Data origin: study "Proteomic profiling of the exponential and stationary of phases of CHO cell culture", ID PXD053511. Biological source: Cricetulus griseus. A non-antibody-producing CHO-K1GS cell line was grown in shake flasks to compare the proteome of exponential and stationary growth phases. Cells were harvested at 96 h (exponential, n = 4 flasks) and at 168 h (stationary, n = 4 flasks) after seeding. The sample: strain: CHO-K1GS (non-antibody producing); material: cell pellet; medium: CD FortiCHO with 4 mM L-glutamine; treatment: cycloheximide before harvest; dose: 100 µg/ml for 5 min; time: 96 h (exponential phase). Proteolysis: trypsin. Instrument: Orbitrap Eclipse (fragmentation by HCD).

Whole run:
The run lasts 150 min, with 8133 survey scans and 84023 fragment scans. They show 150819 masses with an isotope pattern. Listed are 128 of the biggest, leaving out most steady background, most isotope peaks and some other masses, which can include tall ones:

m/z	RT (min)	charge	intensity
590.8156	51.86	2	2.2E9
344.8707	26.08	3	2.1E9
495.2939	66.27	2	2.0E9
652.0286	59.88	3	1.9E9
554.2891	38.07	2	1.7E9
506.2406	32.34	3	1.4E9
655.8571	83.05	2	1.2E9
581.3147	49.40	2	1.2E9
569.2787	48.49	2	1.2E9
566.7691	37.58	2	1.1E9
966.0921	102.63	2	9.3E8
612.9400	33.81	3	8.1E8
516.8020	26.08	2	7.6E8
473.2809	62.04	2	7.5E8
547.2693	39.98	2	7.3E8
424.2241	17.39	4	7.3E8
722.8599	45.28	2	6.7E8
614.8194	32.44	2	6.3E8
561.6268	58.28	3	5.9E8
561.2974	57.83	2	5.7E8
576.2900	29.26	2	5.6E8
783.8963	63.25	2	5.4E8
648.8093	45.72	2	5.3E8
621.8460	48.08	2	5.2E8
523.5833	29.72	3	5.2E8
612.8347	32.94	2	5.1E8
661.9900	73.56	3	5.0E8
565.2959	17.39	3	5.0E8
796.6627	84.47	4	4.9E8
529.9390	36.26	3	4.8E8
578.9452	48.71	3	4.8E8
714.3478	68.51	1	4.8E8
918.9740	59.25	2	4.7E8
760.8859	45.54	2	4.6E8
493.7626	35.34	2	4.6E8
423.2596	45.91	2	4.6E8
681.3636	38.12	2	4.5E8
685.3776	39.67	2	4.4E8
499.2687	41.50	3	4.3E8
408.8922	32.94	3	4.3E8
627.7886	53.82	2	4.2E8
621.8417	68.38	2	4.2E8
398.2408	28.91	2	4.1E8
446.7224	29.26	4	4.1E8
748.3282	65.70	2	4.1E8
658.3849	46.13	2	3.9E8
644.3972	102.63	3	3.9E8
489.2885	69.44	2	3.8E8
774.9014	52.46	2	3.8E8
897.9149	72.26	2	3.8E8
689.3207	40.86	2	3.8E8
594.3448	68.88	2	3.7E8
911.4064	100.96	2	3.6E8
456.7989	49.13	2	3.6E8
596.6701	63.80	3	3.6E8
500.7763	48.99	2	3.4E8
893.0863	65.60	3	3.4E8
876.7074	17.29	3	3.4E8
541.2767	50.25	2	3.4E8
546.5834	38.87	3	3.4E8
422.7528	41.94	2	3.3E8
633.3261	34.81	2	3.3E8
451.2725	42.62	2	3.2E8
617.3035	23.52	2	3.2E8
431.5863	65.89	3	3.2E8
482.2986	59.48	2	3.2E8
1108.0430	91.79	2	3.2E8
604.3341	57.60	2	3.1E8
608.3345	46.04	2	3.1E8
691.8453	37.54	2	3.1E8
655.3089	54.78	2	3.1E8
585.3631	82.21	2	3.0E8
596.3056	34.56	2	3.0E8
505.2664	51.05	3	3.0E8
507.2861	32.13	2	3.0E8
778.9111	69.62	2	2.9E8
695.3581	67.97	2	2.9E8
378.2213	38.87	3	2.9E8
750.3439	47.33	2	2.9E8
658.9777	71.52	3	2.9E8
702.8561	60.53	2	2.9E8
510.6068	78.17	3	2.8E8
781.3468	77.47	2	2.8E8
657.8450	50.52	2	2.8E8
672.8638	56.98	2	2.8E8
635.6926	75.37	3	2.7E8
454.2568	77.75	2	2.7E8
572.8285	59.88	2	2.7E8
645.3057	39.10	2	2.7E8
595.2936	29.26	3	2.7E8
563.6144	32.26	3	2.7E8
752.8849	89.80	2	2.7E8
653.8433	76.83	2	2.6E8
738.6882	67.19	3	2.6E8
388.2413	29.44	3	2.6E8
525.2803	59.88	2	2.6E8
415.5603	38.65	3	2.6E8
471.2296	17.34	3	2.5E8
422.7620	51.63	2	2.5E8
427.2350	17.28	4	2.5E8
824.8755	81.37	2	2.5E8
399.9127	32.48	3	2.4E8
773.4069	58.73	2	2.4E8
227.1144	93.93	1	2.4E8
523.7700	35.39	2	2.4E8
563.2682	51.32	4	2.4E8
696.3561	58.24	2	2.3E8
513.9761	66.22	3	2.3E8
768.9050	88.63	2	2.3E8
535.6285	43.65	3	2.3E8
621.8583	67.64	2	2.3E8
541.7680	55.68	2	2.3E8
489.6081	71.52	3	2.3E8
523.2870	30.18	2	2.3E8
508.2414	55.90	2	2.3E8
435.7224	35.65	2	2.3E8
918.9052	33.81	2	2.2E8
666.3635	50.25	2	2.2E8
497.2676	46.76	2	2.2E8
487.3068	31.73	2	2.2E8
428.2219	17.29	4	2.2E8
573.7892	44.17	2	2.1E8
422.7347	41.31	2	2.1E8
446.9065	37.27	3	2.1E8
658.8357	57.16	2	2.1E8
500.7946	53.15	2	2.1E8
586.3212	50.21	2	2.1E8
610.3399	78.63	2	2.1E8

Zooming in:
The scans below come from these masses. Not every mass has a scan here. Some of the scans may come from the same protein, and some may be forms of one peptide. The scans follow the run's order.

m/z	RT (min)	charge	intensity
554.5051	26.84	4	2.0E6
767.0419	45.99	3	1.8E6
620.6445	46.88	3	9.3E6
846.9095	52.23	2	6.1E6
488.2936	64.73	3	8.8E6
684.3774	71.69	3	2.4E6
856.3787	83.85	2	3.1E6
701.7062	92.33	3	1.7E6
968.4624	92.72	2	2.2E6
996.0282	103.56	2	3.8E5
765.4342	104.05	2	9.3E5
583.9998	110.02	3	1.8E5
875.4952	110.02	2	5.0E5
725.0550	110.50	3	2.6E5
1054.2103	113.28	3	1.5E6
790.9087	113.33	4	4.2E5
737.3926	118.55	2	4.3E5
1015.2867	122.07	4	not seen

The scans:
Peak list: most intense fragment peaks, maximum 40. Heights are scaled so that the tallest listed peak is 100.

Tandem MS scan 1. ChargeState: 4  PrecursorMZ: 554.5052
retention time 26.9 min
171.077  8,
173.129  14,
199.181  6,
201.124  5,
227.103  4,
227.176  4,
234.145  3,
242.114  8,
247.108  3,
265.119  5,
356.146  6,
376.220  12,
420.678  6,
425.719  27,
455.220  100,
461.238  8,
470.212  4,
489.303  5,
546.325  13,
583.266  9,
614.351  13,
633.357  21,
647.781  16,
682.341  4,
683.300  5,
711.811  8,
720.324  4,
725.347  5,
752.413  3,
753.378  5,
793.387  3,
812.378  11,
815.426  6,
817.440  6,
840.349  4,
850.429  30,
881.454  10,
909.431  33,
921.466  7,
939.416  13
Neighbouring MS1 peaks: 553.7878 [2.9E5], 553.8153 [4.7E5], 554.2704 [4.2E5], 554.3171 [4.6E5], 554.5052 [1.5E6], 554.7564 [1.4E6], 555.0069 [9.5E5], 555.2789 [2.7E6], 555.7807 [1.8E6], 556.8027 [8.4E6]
Suggested sequence: DSEKENHVPEEAGC[Carbamidomethyl]SGLGTAK [confident, 99%]
Protein: PCNA-associated factor (Pclaf, G3IFS3)
Marked peaks: 376.22 is y4, 489.30 is y5, 546.33 is y6, 633.36 is y7, 793.39 is y8, 840.35 is b7, 420.68 is b7^2, 939.42 is b8, 470.21 is b8^2, 583.27 is b10^2, 647.78 is b11^2, 683.30 is b12^2, 711.81 is b13^2, 201.12 is y2-NH3, 356.15 is int. PEE

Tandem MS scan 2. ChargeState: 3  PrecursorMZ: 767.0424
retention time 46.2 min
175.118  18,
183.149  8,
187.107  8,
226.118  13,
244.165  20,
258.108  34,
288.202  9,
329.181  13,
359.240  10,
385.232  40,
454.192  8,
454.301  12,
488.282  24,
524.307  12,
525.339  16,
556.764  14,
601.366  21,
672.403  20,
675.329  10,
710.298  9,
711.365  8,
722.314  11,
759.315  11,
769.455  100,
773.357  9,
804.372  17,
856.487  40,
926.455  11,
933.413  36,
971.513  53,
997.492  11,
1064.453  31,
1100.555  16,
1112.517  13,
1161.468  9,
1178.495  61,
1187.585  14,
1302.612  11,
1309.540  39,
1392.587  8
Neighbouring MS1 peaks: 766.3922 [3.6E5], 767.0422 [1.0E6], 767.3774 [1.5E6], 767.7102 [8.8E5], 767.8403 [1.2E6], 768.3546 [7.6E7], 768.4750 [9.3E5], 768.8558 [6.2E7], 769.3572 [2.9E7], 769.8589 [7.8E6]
Suggested sequence: IPKDEQGSAADSEDSPAIEAIR [confident, 99%]
Protein: Delta-aminolevulinic acid dehydratase (Alad, G3HHZ9)
Marked peaks: 175.12 is y1, 288.20 is y2, 359.24 is y3, 488.28 is y4, 601.37 is y5, 672.40 is y6, 769.46 is y7, 385.23 is y7^2, 856.49 is y8, 971.51 is y9, 1100.56 is y10, 1187.59 is y11, 1302.61 is y12, 711.37 is b6, 926.46 is b9, 997.49 is b10, 1112.52 is b11, 556.76 is b11^2, 722.31 is b14^2, 183.15 is a2, 258.11 is int. EQ

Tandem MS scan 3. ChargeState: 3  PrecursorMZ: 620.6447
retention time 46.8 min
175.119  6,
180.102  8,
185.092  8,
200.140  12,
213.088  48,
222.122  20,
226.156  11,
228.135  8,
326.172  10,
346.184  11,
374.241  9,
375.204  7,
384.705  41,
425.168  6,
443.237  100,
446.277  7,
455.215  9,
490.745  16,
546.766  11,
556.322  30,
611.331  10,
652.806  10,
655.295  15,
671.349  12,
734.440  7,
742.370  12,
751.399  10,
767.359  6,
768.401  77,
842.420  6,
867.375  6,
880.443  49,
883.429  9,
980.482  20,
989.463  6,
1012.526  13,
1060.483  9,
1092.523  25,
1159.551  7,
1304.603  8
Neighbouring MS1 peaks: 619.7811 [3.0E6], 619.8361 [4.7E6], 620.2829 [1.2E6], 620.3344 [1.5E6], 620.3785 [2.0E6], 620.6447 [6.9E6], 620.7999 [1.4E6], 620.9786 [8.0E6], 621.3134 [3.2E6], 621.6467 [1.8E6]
Suggested sequence: PKPELDAEPDPDLPGGGR [confident, 99%]
Protein: Zinc finger protein 593 (Znf593, G3I3E0)
Marked peaks: 175.12 is y1, 346.18 is y4, 443.24 is y5, 222.12 is y5^2, 556.32 is y6, 671.35 is y7, 768.40 is y8, 384.71 is y8^2, 883.43 is y9, 980.48 is y10, 490.75 is y10^2, 226.16 is b2, 751.40 is b7, 880.44 is b8, 1092.52 is b10, 546.77 is b10^2, 1304.60 is b12, 652.81 is b12^2, 185.09 is int. PD-CO, 213.09 is int. PD, 326.17 is int. PDL, 425.17 is int. PDPD, 455.22 is int. PELD, 655.30 is int. PELDAE

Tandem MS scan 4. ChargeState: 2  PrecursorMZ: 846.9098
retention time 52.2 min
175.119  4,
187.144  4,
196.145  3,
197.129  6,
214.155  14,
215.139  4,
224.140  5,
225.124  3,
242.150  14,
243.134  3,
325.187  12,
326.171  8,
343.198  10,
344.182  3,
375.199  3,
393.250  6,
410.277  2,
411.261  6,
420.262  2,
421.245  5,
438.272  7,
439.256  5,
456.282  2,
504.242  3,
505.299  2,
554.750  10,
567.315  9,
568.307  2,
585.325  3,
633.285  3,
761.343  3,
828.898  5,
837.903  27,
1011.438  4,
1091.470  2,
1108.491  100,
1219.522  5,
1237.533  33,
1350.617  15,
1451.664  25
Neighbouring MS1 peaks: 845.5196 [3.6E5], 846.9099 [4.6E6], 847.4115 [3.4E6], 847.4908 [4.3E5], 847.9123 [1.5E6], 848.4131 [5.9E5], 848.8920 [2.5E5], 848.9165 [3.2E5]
Suggested sequence: QLTIEPYSQEEAER [confident, 99%]
Protein: Zinc finger protein 593 (Znf593, G3I3E0)
Marked peaks: 175.12 is y1, 375.20 is y3, 504.24 is y4, 633.29 is y5, 761.34 is y6, 1011.44 is y8, 1108.49 is y9, 554.75 is y9^2, 1237.53 is y10, 1350.62 is y11, 1451.66 is y12, 242.15 is b2, 343.20 is b3, 456.28 is b4, 585.33 is b5, 1091.47 is y9-NH3, 1219.52 is y10-H2O, 224.14 is b2-H2O, 225.12 is b2-NH3, 325.19 is b3-H2O, 326.17 is b3-NH3, 438.27 is b4-H2O, 439.26 is b4-NH3, 567.32 is b5-H2O, 214.16 is a2, 837.90 is prec-H2O^2, 187.14 is int. LT-CO, 197.13 is int. LT-H2O, 215.14 is int. LT, 243.13 is int. IE, 344.18 is int. TIE

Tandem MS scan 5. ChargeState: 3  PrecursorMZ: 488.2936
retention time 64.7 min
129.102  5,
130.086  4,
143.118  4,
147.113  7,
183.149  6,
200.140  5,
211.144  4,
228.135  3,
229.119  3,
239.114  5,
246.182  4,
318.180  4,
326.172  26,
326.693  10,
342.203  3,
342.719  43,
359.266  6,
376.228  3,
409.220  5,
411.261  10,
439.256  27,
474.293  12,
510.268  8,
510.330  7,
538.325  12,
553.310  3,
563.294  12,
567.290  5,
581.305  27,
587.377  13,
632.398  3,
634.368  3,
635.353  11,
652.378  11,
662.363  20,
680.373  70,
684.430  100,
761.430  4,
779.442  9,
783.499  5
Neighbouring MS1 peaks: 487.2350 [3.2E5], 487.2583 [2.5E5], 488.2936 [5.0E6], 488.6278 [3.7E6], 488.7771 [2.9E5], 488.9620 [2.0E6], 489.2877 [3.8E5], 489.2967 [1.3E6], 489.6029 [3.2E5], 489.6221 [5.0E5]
Suggested sequence: GLTFTATGIQKVVK [possible, 60%]; alternatively none of these [possible, 40%]
Protein: Integrin alpha-X (H671_3g10028, A0A061IC46), if the peptide is right
Marked peaks: 147.11 is y1, 246.18 is y2, 129.10 is y1-H2O, 130.09 is y1-NH3, 143.12 is a2

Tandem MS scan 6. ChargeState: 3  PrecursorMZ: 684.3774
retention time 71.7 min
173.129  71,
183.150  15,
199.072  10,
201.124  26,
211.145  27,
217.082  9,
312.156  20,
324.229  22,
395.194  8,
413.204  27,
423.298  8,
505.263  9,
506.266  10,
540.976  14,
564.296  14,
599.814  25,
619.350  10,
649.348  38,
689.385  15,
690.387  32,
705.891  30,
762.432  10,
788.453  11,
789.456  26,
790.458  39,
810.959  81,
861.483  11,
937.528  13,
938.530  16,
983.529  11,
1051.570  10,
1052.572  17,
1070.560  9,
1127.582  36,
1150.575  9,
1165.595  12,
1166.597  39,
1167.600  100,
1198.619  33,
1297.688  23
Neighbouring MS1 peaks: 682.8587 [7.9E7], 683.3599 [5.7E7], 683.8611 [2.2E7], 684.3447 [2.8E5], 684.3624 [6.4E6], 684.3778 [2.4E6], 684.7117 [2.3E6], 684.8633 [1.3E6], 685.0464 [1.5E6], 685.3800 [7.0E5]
Suggested sequence: ESLTPLIVAGSGGHTTEILR [confident, 99%]
Protein: UDP-N-acetylglucosamine transferase subunit ALG14 (LOC113832001, A0A8C2M6V5)
Marked peaks: 983.53 is y9, 1070.56 is y10, 1127.58 is y11, 564.30 is y11^2, 1198.62 is y12, 599.81 is y12^2, 1297.69 is y13, 649.35 is y13^2, 705.89 is y14^2, 762.43 is y15^2, 810.96 is y16^2, 861.48 is y17^2, 217.08 is b2, 199.07 is b2-H2O, 312.16 is b3-H2O, 413.20 is b4-H2O, 173.13 is int. SL-CO, 183.15 is int. PL-CO, 201.12 is int. SL, 211.15 is int. PL, 324.23 is int. PLI, 423.30 is int. PLIV

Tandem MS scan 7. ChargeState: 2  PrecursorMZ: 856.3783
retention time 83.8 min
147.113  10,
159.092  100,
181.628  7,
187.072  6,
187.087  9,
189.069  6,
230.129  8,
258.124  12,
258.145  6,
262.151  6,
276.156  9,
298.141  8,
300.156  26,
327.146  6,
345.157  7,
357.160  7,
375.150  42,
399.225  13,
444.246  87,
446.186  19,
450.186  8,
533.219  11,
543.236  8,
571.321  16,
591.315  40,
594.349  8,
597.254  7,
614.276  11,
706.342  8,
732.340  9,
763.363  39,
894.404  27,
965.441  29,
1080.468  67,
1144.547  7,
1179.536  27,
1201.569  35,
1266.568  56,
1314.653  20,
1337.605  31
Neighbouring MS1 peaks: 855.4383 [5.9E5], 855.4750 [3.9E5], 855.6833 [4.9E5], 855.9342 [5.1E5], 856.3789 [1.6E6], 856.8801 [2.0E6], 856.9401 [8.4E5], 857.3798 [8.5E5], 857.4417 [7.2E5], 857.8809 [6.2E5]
Suggested sequence: GMWASVDAMGDFPAEK [confident, 99%]
Protein: CAAX prenyl protease (Zmpste24, G3HCM4)
Marked peaks: 147.11 is y1, 276.16 is y2, 444.25 is y4, 591.32 is y5, 706.34 is y6, 763.36 is y7, 894.40 is y8, 965.44 is y9, 1080.47 is y10, 1179.54 is y11, 1266.57 is y12, 1337.61 is y13, 189.07 is b2, 375.15 is b3, 446.19 is b4, 533.22 is b5, 258.15 is y2-H2O, 614.28 is b6-H2O, 230.13 is int. WA-CO, 258.12 is int. WA, 298.14 is int. PAE, 327.15 is int. WAS-H2O, 345.16 is int. WAS, 159.09 is imm W
Further peaks fit a co-eluting peptide: GEIVIGGQNISMGYFK/2 at m/z 856.94, with 187.07 is b2, 300.16 is b3, 399.23 is b4, 732.34 is y6, 1144.55 is y10, 1201.57 is y11, 1314.65 is y12

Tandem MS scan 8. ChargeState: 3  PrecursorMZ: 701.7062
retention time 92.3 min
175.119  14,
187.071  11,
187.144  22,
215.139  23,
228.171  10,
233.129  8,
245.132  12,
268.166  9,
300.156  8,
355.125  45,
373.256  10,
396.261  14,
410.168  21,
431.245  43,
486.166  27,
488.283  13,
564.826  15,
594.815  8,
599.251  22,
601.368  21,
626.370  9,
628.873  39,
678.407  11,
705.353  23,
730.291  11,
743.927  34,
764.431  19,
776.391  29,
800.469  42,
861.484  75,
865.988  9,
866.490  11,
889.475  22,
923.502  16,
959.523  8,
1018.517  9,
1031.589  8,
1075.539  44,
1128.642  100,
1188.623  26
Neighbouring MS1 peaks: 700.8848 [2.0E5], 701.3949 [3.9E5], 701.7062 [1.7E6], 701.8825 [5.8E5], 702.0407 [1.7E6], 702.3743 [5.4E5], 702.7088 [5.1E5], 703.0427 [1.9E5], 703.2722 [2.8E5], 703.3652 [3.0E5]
Suggested sequence: EGADMLMVKPGLPYLDVVR [confident, 99%]
Protein: Delta-aminolevulinic acid dehydratase (Alad, G3HHZ9)
Marked peaks: 175.12 is y1, 373.26 is y3, 488.28 is y4, 601.37 is y5, 764.43 is y6, 861.48 is y7, 431.25 is y7^2, 1031.59 is y9, 1128.64 is y10, 564.83 is y10^2, 628.87 is y11^2, 678.41 is y12^2, 743.93 is y13^2, 800.47 is y14^2, 865.99 is y15^2, 923.50 is y16^2, 187.07 is b2, 355.13 is b4-H2O, 486.17 is b5-H2O, 599.25 is b6-H2O, 730.29 is b7-H2O, 228.17 is int. VK, 245.13 is int. ML, 268.17 is int. PGL, 396.26 is int. KPGL, 866.49 is y15^2 M+1

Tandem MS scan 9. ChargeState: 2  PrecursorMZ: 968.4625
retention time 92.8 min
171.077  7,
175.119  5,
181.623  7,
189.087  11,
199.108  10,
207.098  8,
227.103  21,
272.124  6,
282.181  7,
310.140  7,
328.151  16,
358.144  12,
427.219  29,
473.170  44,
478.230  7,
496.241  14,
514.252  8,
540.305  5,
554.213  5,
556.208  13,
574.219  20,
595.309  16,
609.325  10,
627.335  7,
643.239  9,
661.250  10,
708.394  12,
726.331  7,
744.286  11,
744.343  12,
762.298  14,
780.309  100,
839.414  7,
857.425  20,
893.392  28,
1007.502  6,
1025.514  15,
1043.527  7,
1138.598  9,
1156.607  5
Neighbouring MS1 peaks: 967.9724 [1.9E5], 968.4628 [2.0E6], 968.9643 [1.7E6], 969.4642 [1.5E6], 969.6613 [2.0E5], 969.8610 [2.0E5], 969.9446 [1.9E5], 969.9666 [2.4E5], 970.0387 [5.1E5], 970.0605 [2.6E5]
Suggested sequence: LSVPTEVSTEIPEMDTST [probable, 90%]
Protein: Zinc finger protein 593 (Znf593, G3I3E0)
Marked peaks: 207.10 is y2, 554.21 is y5, 780.31 is y7, 893.39 is y8, 627.34 is b6, 1043.53 is b10, 1156.61 is b11, 189.09 is y2-H2O, 762.30 is y7-H2O, 282.18 is b3-H2O, 609.33 is b6-H2O, 708.39 is b7-H2O, 1025.51 is b10-H2O, 1138.60 is b11-H2O, 199.11 is int. PT, 227.10 is int. PE, 310.14 is int. PTE-H2O, 328.15 is int. PTE, 358.14 is int. PEM, 427.22 is int. VPTE, 473.17 is int. PEMD, 514.25 is int. PTEVS, 574.22 is int. PEMDT, 661.25 is int. PEMDTS

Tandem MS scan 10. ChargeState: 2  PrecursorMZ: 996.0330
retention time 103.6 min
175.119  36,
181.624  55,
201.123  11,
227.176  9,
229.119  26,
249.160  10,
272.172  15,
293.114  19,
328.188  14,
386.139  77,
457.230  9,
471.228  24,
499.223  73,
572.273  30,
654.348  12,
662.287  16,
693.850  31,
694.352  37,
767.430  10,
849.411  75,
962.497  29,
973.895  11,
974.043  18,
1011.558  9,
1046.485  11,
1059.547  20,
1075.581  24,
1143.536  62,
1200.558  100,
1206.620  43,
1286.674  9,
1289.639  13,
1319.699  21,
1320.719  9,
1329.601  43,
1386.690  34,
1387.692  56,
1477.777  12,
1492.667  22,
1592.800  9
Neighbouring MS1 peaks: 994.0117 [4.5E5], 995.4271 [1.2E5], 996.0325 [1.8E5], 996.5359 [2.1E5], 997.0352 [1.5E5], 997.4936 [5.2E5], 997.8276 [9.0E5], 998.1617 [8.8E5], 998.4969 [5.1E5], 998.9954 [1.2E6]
Suggested sequence: LLTADGTIMLLPGDELYR [confident, 99%]
Protein: Acyl-coenzyme A diphosphatase NUDT19 (Nudt19, A0A9J7JZE3)
Marked peaks: 175.12 is y1, 849.41 is y7, 962.50 is y8, 1075.58 is y9, 1206.62 is y10, 1319.70 is y11, 1477.78 is y13, 1592.80 is y14, 227.18 is b2, 654.35 is b7-H2O, 767.43 is b8-H2O, 1011.56 is b10-H2O

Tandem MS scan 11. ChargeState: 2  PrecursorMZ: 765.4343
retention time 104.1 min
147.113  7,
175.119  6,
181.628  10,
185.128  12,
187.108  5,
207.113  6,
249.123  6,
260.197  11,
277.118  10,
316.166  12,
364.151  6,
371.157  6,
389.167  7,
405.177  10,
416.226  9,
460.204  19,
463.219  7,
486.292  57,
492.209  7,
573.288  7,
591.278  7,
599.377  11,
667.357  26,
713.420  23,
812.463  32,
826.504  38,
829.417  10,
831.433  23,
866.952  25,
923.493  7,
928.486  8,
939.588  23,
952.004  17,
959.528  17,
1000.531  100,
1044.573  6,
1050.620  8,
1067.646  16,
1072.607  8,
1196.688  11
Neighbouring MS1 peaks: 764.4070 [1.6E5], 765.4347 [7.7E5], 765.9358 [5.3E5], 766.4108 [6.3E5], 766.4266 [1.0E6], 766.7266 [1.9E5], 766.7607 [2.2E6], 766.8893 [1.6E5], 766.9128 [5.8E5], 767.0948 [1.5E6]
Suggested sequence: VSFEQILNLPELK [confident, 99%]
Protein: Calcium and integrin-binding protein 1 (Cib1, G3IHT6)
Marked peaks: 147.11 is y1, 260.20 is y2, 486.29 is y4, 599.38 is y5, 713.42 is y6, 826.50 is y7, 939.59 is y8, 1067.65 is y9, 1196.69 is y10, 187.11 is b2, 463.22 is b4, 591.28 is b5, 1044.57 is b9, 1050.62 is y9-NH3, 316.17 is b3-H2O, 364.15 is int. SFE, 405.18 is int. FEQ, 492.21 is int. SFEQ

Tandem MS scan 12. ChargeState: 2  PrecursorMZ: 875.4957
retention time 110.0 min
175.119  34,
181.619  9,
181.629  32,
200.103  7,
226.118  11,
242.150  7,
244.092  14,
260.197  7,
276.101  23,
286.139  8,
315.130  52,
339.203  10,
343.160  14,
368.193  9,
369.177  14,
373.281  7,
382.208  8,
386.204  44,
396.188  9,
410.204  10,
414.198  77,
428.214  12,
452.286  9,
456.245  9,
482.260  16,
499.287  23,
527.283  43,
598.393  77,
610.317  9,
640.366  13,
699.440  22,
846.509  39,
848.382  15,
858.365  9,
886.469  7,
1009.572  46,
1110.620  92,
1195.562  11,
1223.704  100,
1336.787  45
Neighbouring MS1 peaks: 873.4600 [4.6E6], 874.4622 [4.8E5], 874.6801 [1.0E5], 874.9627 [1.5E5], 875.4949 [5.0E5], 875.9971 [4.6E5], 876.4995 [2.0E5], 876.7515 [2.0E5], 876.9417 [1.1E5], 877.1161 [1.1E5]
Suggested sequence: AGADVIITYFTPQLLK [confident, 99%]
Protein: Delta-aminolevulinic acid dehydratase (Alad, G3HHZ9)
Marked peaks: 260.20 is y2, 373.28 is y3, 598.39 is y5, 699.44 is y6, 846.51 is y7, 1009.57 is y8, 1110.62 is y9, 1223.70 is y10, 1336.79 is y11, 200.10 is b3, 315.13 is b4, 414.20 is b5, 527.28 is b6, 640.37 is b7, 396.19 is b5-H2O, 886.47 is b9-H2O, 386.20 is a5, 499.29 is a6, 226.12 is int. PQ, 242.15 is int. QL, 244.09 is int. GAD, 286.14 is int. ADV, 339.20 is int. PQL, 343.16 is int. GADV, 452.29 is int. PQLL

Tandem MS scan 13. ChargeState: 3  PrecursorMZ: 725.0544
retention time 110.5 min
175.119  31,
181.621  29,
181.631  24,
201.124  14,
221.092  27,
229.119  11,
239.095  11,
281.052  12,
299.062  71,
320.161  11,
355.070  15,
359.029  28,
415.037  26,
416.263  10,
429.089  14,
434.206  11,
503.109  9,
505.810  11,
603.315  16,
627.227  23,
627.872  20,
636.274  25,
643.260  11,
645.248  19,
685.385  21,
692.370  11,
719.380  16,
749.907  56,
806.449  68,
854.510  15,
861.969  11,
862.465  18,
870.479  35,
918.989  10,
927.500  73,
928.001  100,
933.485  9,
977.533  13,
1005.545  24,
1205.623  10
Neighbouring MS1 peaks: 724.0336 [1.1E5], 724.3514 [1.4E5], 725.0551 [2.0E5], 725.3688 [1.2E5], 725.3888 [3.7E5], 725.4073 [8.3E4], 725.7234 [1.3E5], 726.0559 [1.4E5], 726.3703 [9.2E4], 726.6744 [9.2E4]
Suggested sequence: YGVNQLEDMLRPLVEAGLR [confident, 99%]
Protein: Delta-aminolevulinic acid dehydratase (Alad, G3HHZ9)
Marked peaks: 175.12 is y1, 416.26 is y4, 854.51 is y8, 505.81 is y9^2, 627.87 is y11^2, 685.39 is y12^2, 749.91 is y13^2, 806.45 is y14^2, 870.48 is y15^2, 927.50 is y16^2, 1005.55 is y18^2, 221.09 is b2, 320.16 is b3, 434.21 is b4, 861.97 is y15-NH3^2, 918.99 is y16-NH3^2, 719.38 is prec-NH3^3, 201.12 is int. VE-CO, 229.12 is int. VE, 862.47 is y15-NH3^2 M+1, 928.00 is y16^2 M+1

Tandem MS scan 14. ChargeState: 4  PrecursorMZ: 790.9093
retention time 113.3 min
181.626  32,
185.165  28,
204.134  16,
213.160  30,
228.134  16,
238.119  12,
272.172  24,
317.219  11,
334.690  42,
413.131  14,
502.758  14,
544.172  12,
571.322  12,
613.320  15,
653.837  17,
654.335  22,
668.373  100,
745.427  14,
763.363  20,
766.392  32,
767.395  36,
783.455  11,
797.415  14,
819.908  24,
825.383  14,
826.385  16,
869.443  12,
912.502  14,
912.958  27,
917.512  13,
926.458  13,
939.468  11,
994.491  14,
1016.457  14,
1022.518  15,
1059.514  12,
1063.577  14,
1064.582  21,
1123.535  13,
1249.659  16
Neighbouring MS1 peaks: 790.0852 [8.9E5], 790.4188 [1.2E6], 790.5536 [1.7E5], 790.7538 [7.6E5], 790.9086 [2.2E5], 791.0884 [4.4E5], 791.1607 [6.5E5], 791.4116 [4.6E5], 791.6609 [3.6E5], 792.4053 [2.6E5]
Suggested sequence: IVLFDTLLEEYSVLNKDNQEEPGLEPR [probable, 90%]
Protein: CAAX prenyl protease (Zmpste24, G3HCM4)
Marked peaks: 272.17 is y2, 571.32 is y5, 668.37 is y6, 334.69 is y6^2, 797.42 is y7, 926.46 is y8, 763.36 is y13^2, 819.91 is y14^2, 869.44 is y15^2, 912.96 is y16^2, 994.49 is y17^2, 1123.54 is y19^2, 213.16 is b2, 185.17 is a2, 228.13 is int. LN

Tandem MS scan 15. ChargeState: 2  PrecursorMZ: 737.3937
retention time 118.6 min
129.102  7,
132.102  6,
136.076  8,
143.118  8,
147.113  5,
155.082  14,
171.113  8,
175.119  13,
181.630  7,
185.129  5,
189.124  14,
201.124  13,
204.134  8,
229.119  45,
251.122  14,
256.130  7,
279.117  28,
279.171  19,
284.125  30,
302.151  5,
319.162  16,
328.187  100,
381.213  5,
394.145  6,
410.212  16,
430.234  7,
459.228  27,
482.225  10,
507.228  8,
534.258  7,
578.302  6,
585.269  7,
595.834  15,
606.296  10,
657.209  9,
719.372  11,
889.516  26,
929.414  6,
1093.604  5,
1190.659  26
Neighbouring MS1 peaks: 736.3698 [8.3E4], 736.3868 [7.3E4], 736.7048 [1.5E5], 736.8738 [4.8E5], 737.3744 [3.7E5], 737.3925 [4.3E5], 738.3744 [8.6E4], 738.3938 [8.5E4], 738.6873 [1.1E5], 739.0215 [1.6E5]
Suggested sequence: unassigned

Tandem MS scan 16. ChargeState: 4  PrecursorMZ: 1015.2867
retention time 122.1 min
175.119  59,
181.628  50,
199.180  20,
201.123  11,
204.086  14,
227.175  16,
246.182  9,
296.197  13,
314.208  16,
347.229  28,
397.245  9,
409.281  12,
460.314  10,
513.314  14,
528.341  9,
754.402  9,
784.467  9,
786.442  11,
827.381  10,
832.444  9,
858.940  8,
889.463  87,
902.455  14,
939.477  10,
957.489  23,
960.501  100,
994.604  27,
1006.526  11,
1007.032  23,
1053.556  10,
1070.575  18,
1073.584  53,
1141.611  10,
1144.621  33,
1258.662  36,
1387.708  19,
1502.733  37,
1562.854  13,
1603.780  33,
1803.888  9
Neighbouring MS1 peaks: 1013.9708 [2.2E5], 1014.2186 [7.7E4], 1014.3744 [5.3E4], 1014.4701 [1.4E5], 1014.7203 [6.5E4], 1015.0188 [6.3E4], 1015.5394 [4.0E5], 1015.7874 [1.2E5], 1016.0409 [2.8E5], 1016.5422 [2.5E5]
Suggested sequence: TWQTSASTISASNLIYPIFVTDVPDDIQPIASLPGIAR [possible, 60%]; alternatively none of these [possible, 40%]
Protein: Delta-aminolevulinic acid dehydratase (Alad, G3HHZ9), if the peptide is right
Marked peaks: 175.12 is y1, 513.31 is y5, 784.47 is y8, 994.60 is y10, 1562.85 is y15, 1053.56 is y20-H2O^2, 1803.89 is b17-H2O
Further peaks fit a co-eluting peptide: LISLTDENALAGNEELTVK/2 at m/z 1015.54, with 227.18 is b2, 246.18 is y2, 314.21 is b3, 347.23 is y3, 460.31 is y4, 528.34 is b5, 832.44 is y7, 889.46 is y8, 957.49 is b9, 960.50 is y9, 1070.58 is b10, 1073.58 is y10, 1141.61 is b11, 1144.62 is y11, 1258.66 is y12, 1387.71 is y13, 1502.73 is y14, 1603.78 is y15

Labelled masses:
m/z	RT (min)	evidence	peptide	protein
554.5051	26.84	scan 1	DSEKENHVPEEAGC[Carbamidomethyl]SGLGTAK	Pclaf
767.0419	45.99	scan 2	IPKDEQGSAADSEDSPAIEAIR	Alad
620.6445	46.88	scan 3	PKPELDAEPDPDLPGGGR	Znf593
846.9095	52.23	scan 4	QLTIEPYSQEEAER	Znf593
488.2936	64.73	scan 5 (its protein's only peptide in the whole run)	GLTFTATGIQKVVK (uncertain)	Integrin alpha-X (A0A061IC46), if the peptide is right (rests on one peptide)
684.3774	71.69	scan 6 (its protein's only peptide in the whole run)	ESLTPLIVAGSGGHTTEILR	UDP-N-acetylglucosamine transferase subunit ALG14 (A0A8C2M6V5) (rests on one peptide)
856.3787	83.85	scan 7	GMWASVDAMGDFPAEK	Zmpste24
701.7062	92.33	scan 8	EGADMLMVKPGLPYLDVVR	Alad
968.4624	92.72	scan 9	LSVPTEVSTEIPEMDTST	Znf593
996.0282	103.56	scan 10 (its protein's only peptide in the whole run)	LLTADGTIMLLPGDELYR	Nudt19 (rests on one peptide)
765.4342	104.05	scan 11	VSFEQILNLPELK	Cib1
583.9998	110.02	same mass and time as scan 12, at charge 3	AGADVIITYFTPQLLK	Alad
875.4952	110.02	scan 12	AGADVIITYFTPQLLK	Alad
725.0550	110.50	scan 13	YGVNQLEDMLRPLVEAGLR	Alad
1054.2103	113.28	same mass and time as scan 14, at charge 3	IVLFDTLLEEYSVLNKDNQEEPGLEPR	Zmpste24
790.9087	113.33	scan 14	IVLFDTLLEEYSVLNKDNQEEPGLEPR	Zmpste24
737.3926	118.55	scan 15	no label	-
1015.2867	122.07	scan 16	TWQTSASTISASNLIYPIFVTDVPDDIQPIASLPGIAR (uncertain)	Alad, if the peptide is right

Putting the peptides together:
- Scans 2, 8, 12 and 13: 4 peptides of Delta-aminolevulinic acid dehydratase (Alad, G3HHZ9). These scans cover residues 56-74, 85-106, 244-262 and 310-325 of its 330 residues. Scan 16 may belong here too.
- Scans 3, 4 and 9: 3 peptides of Zinc finger protein 593 (Znf593, G3I3E0). These scans cover residues 43-60, 91-104 and 117-134 of its 134 residues.
- Scans 7 and 14: 2 peptides of CAAX prenyl protease (Zmpste24, G3HCM4). These scans cover residues 2-17 and 277-303 of its 475 residues.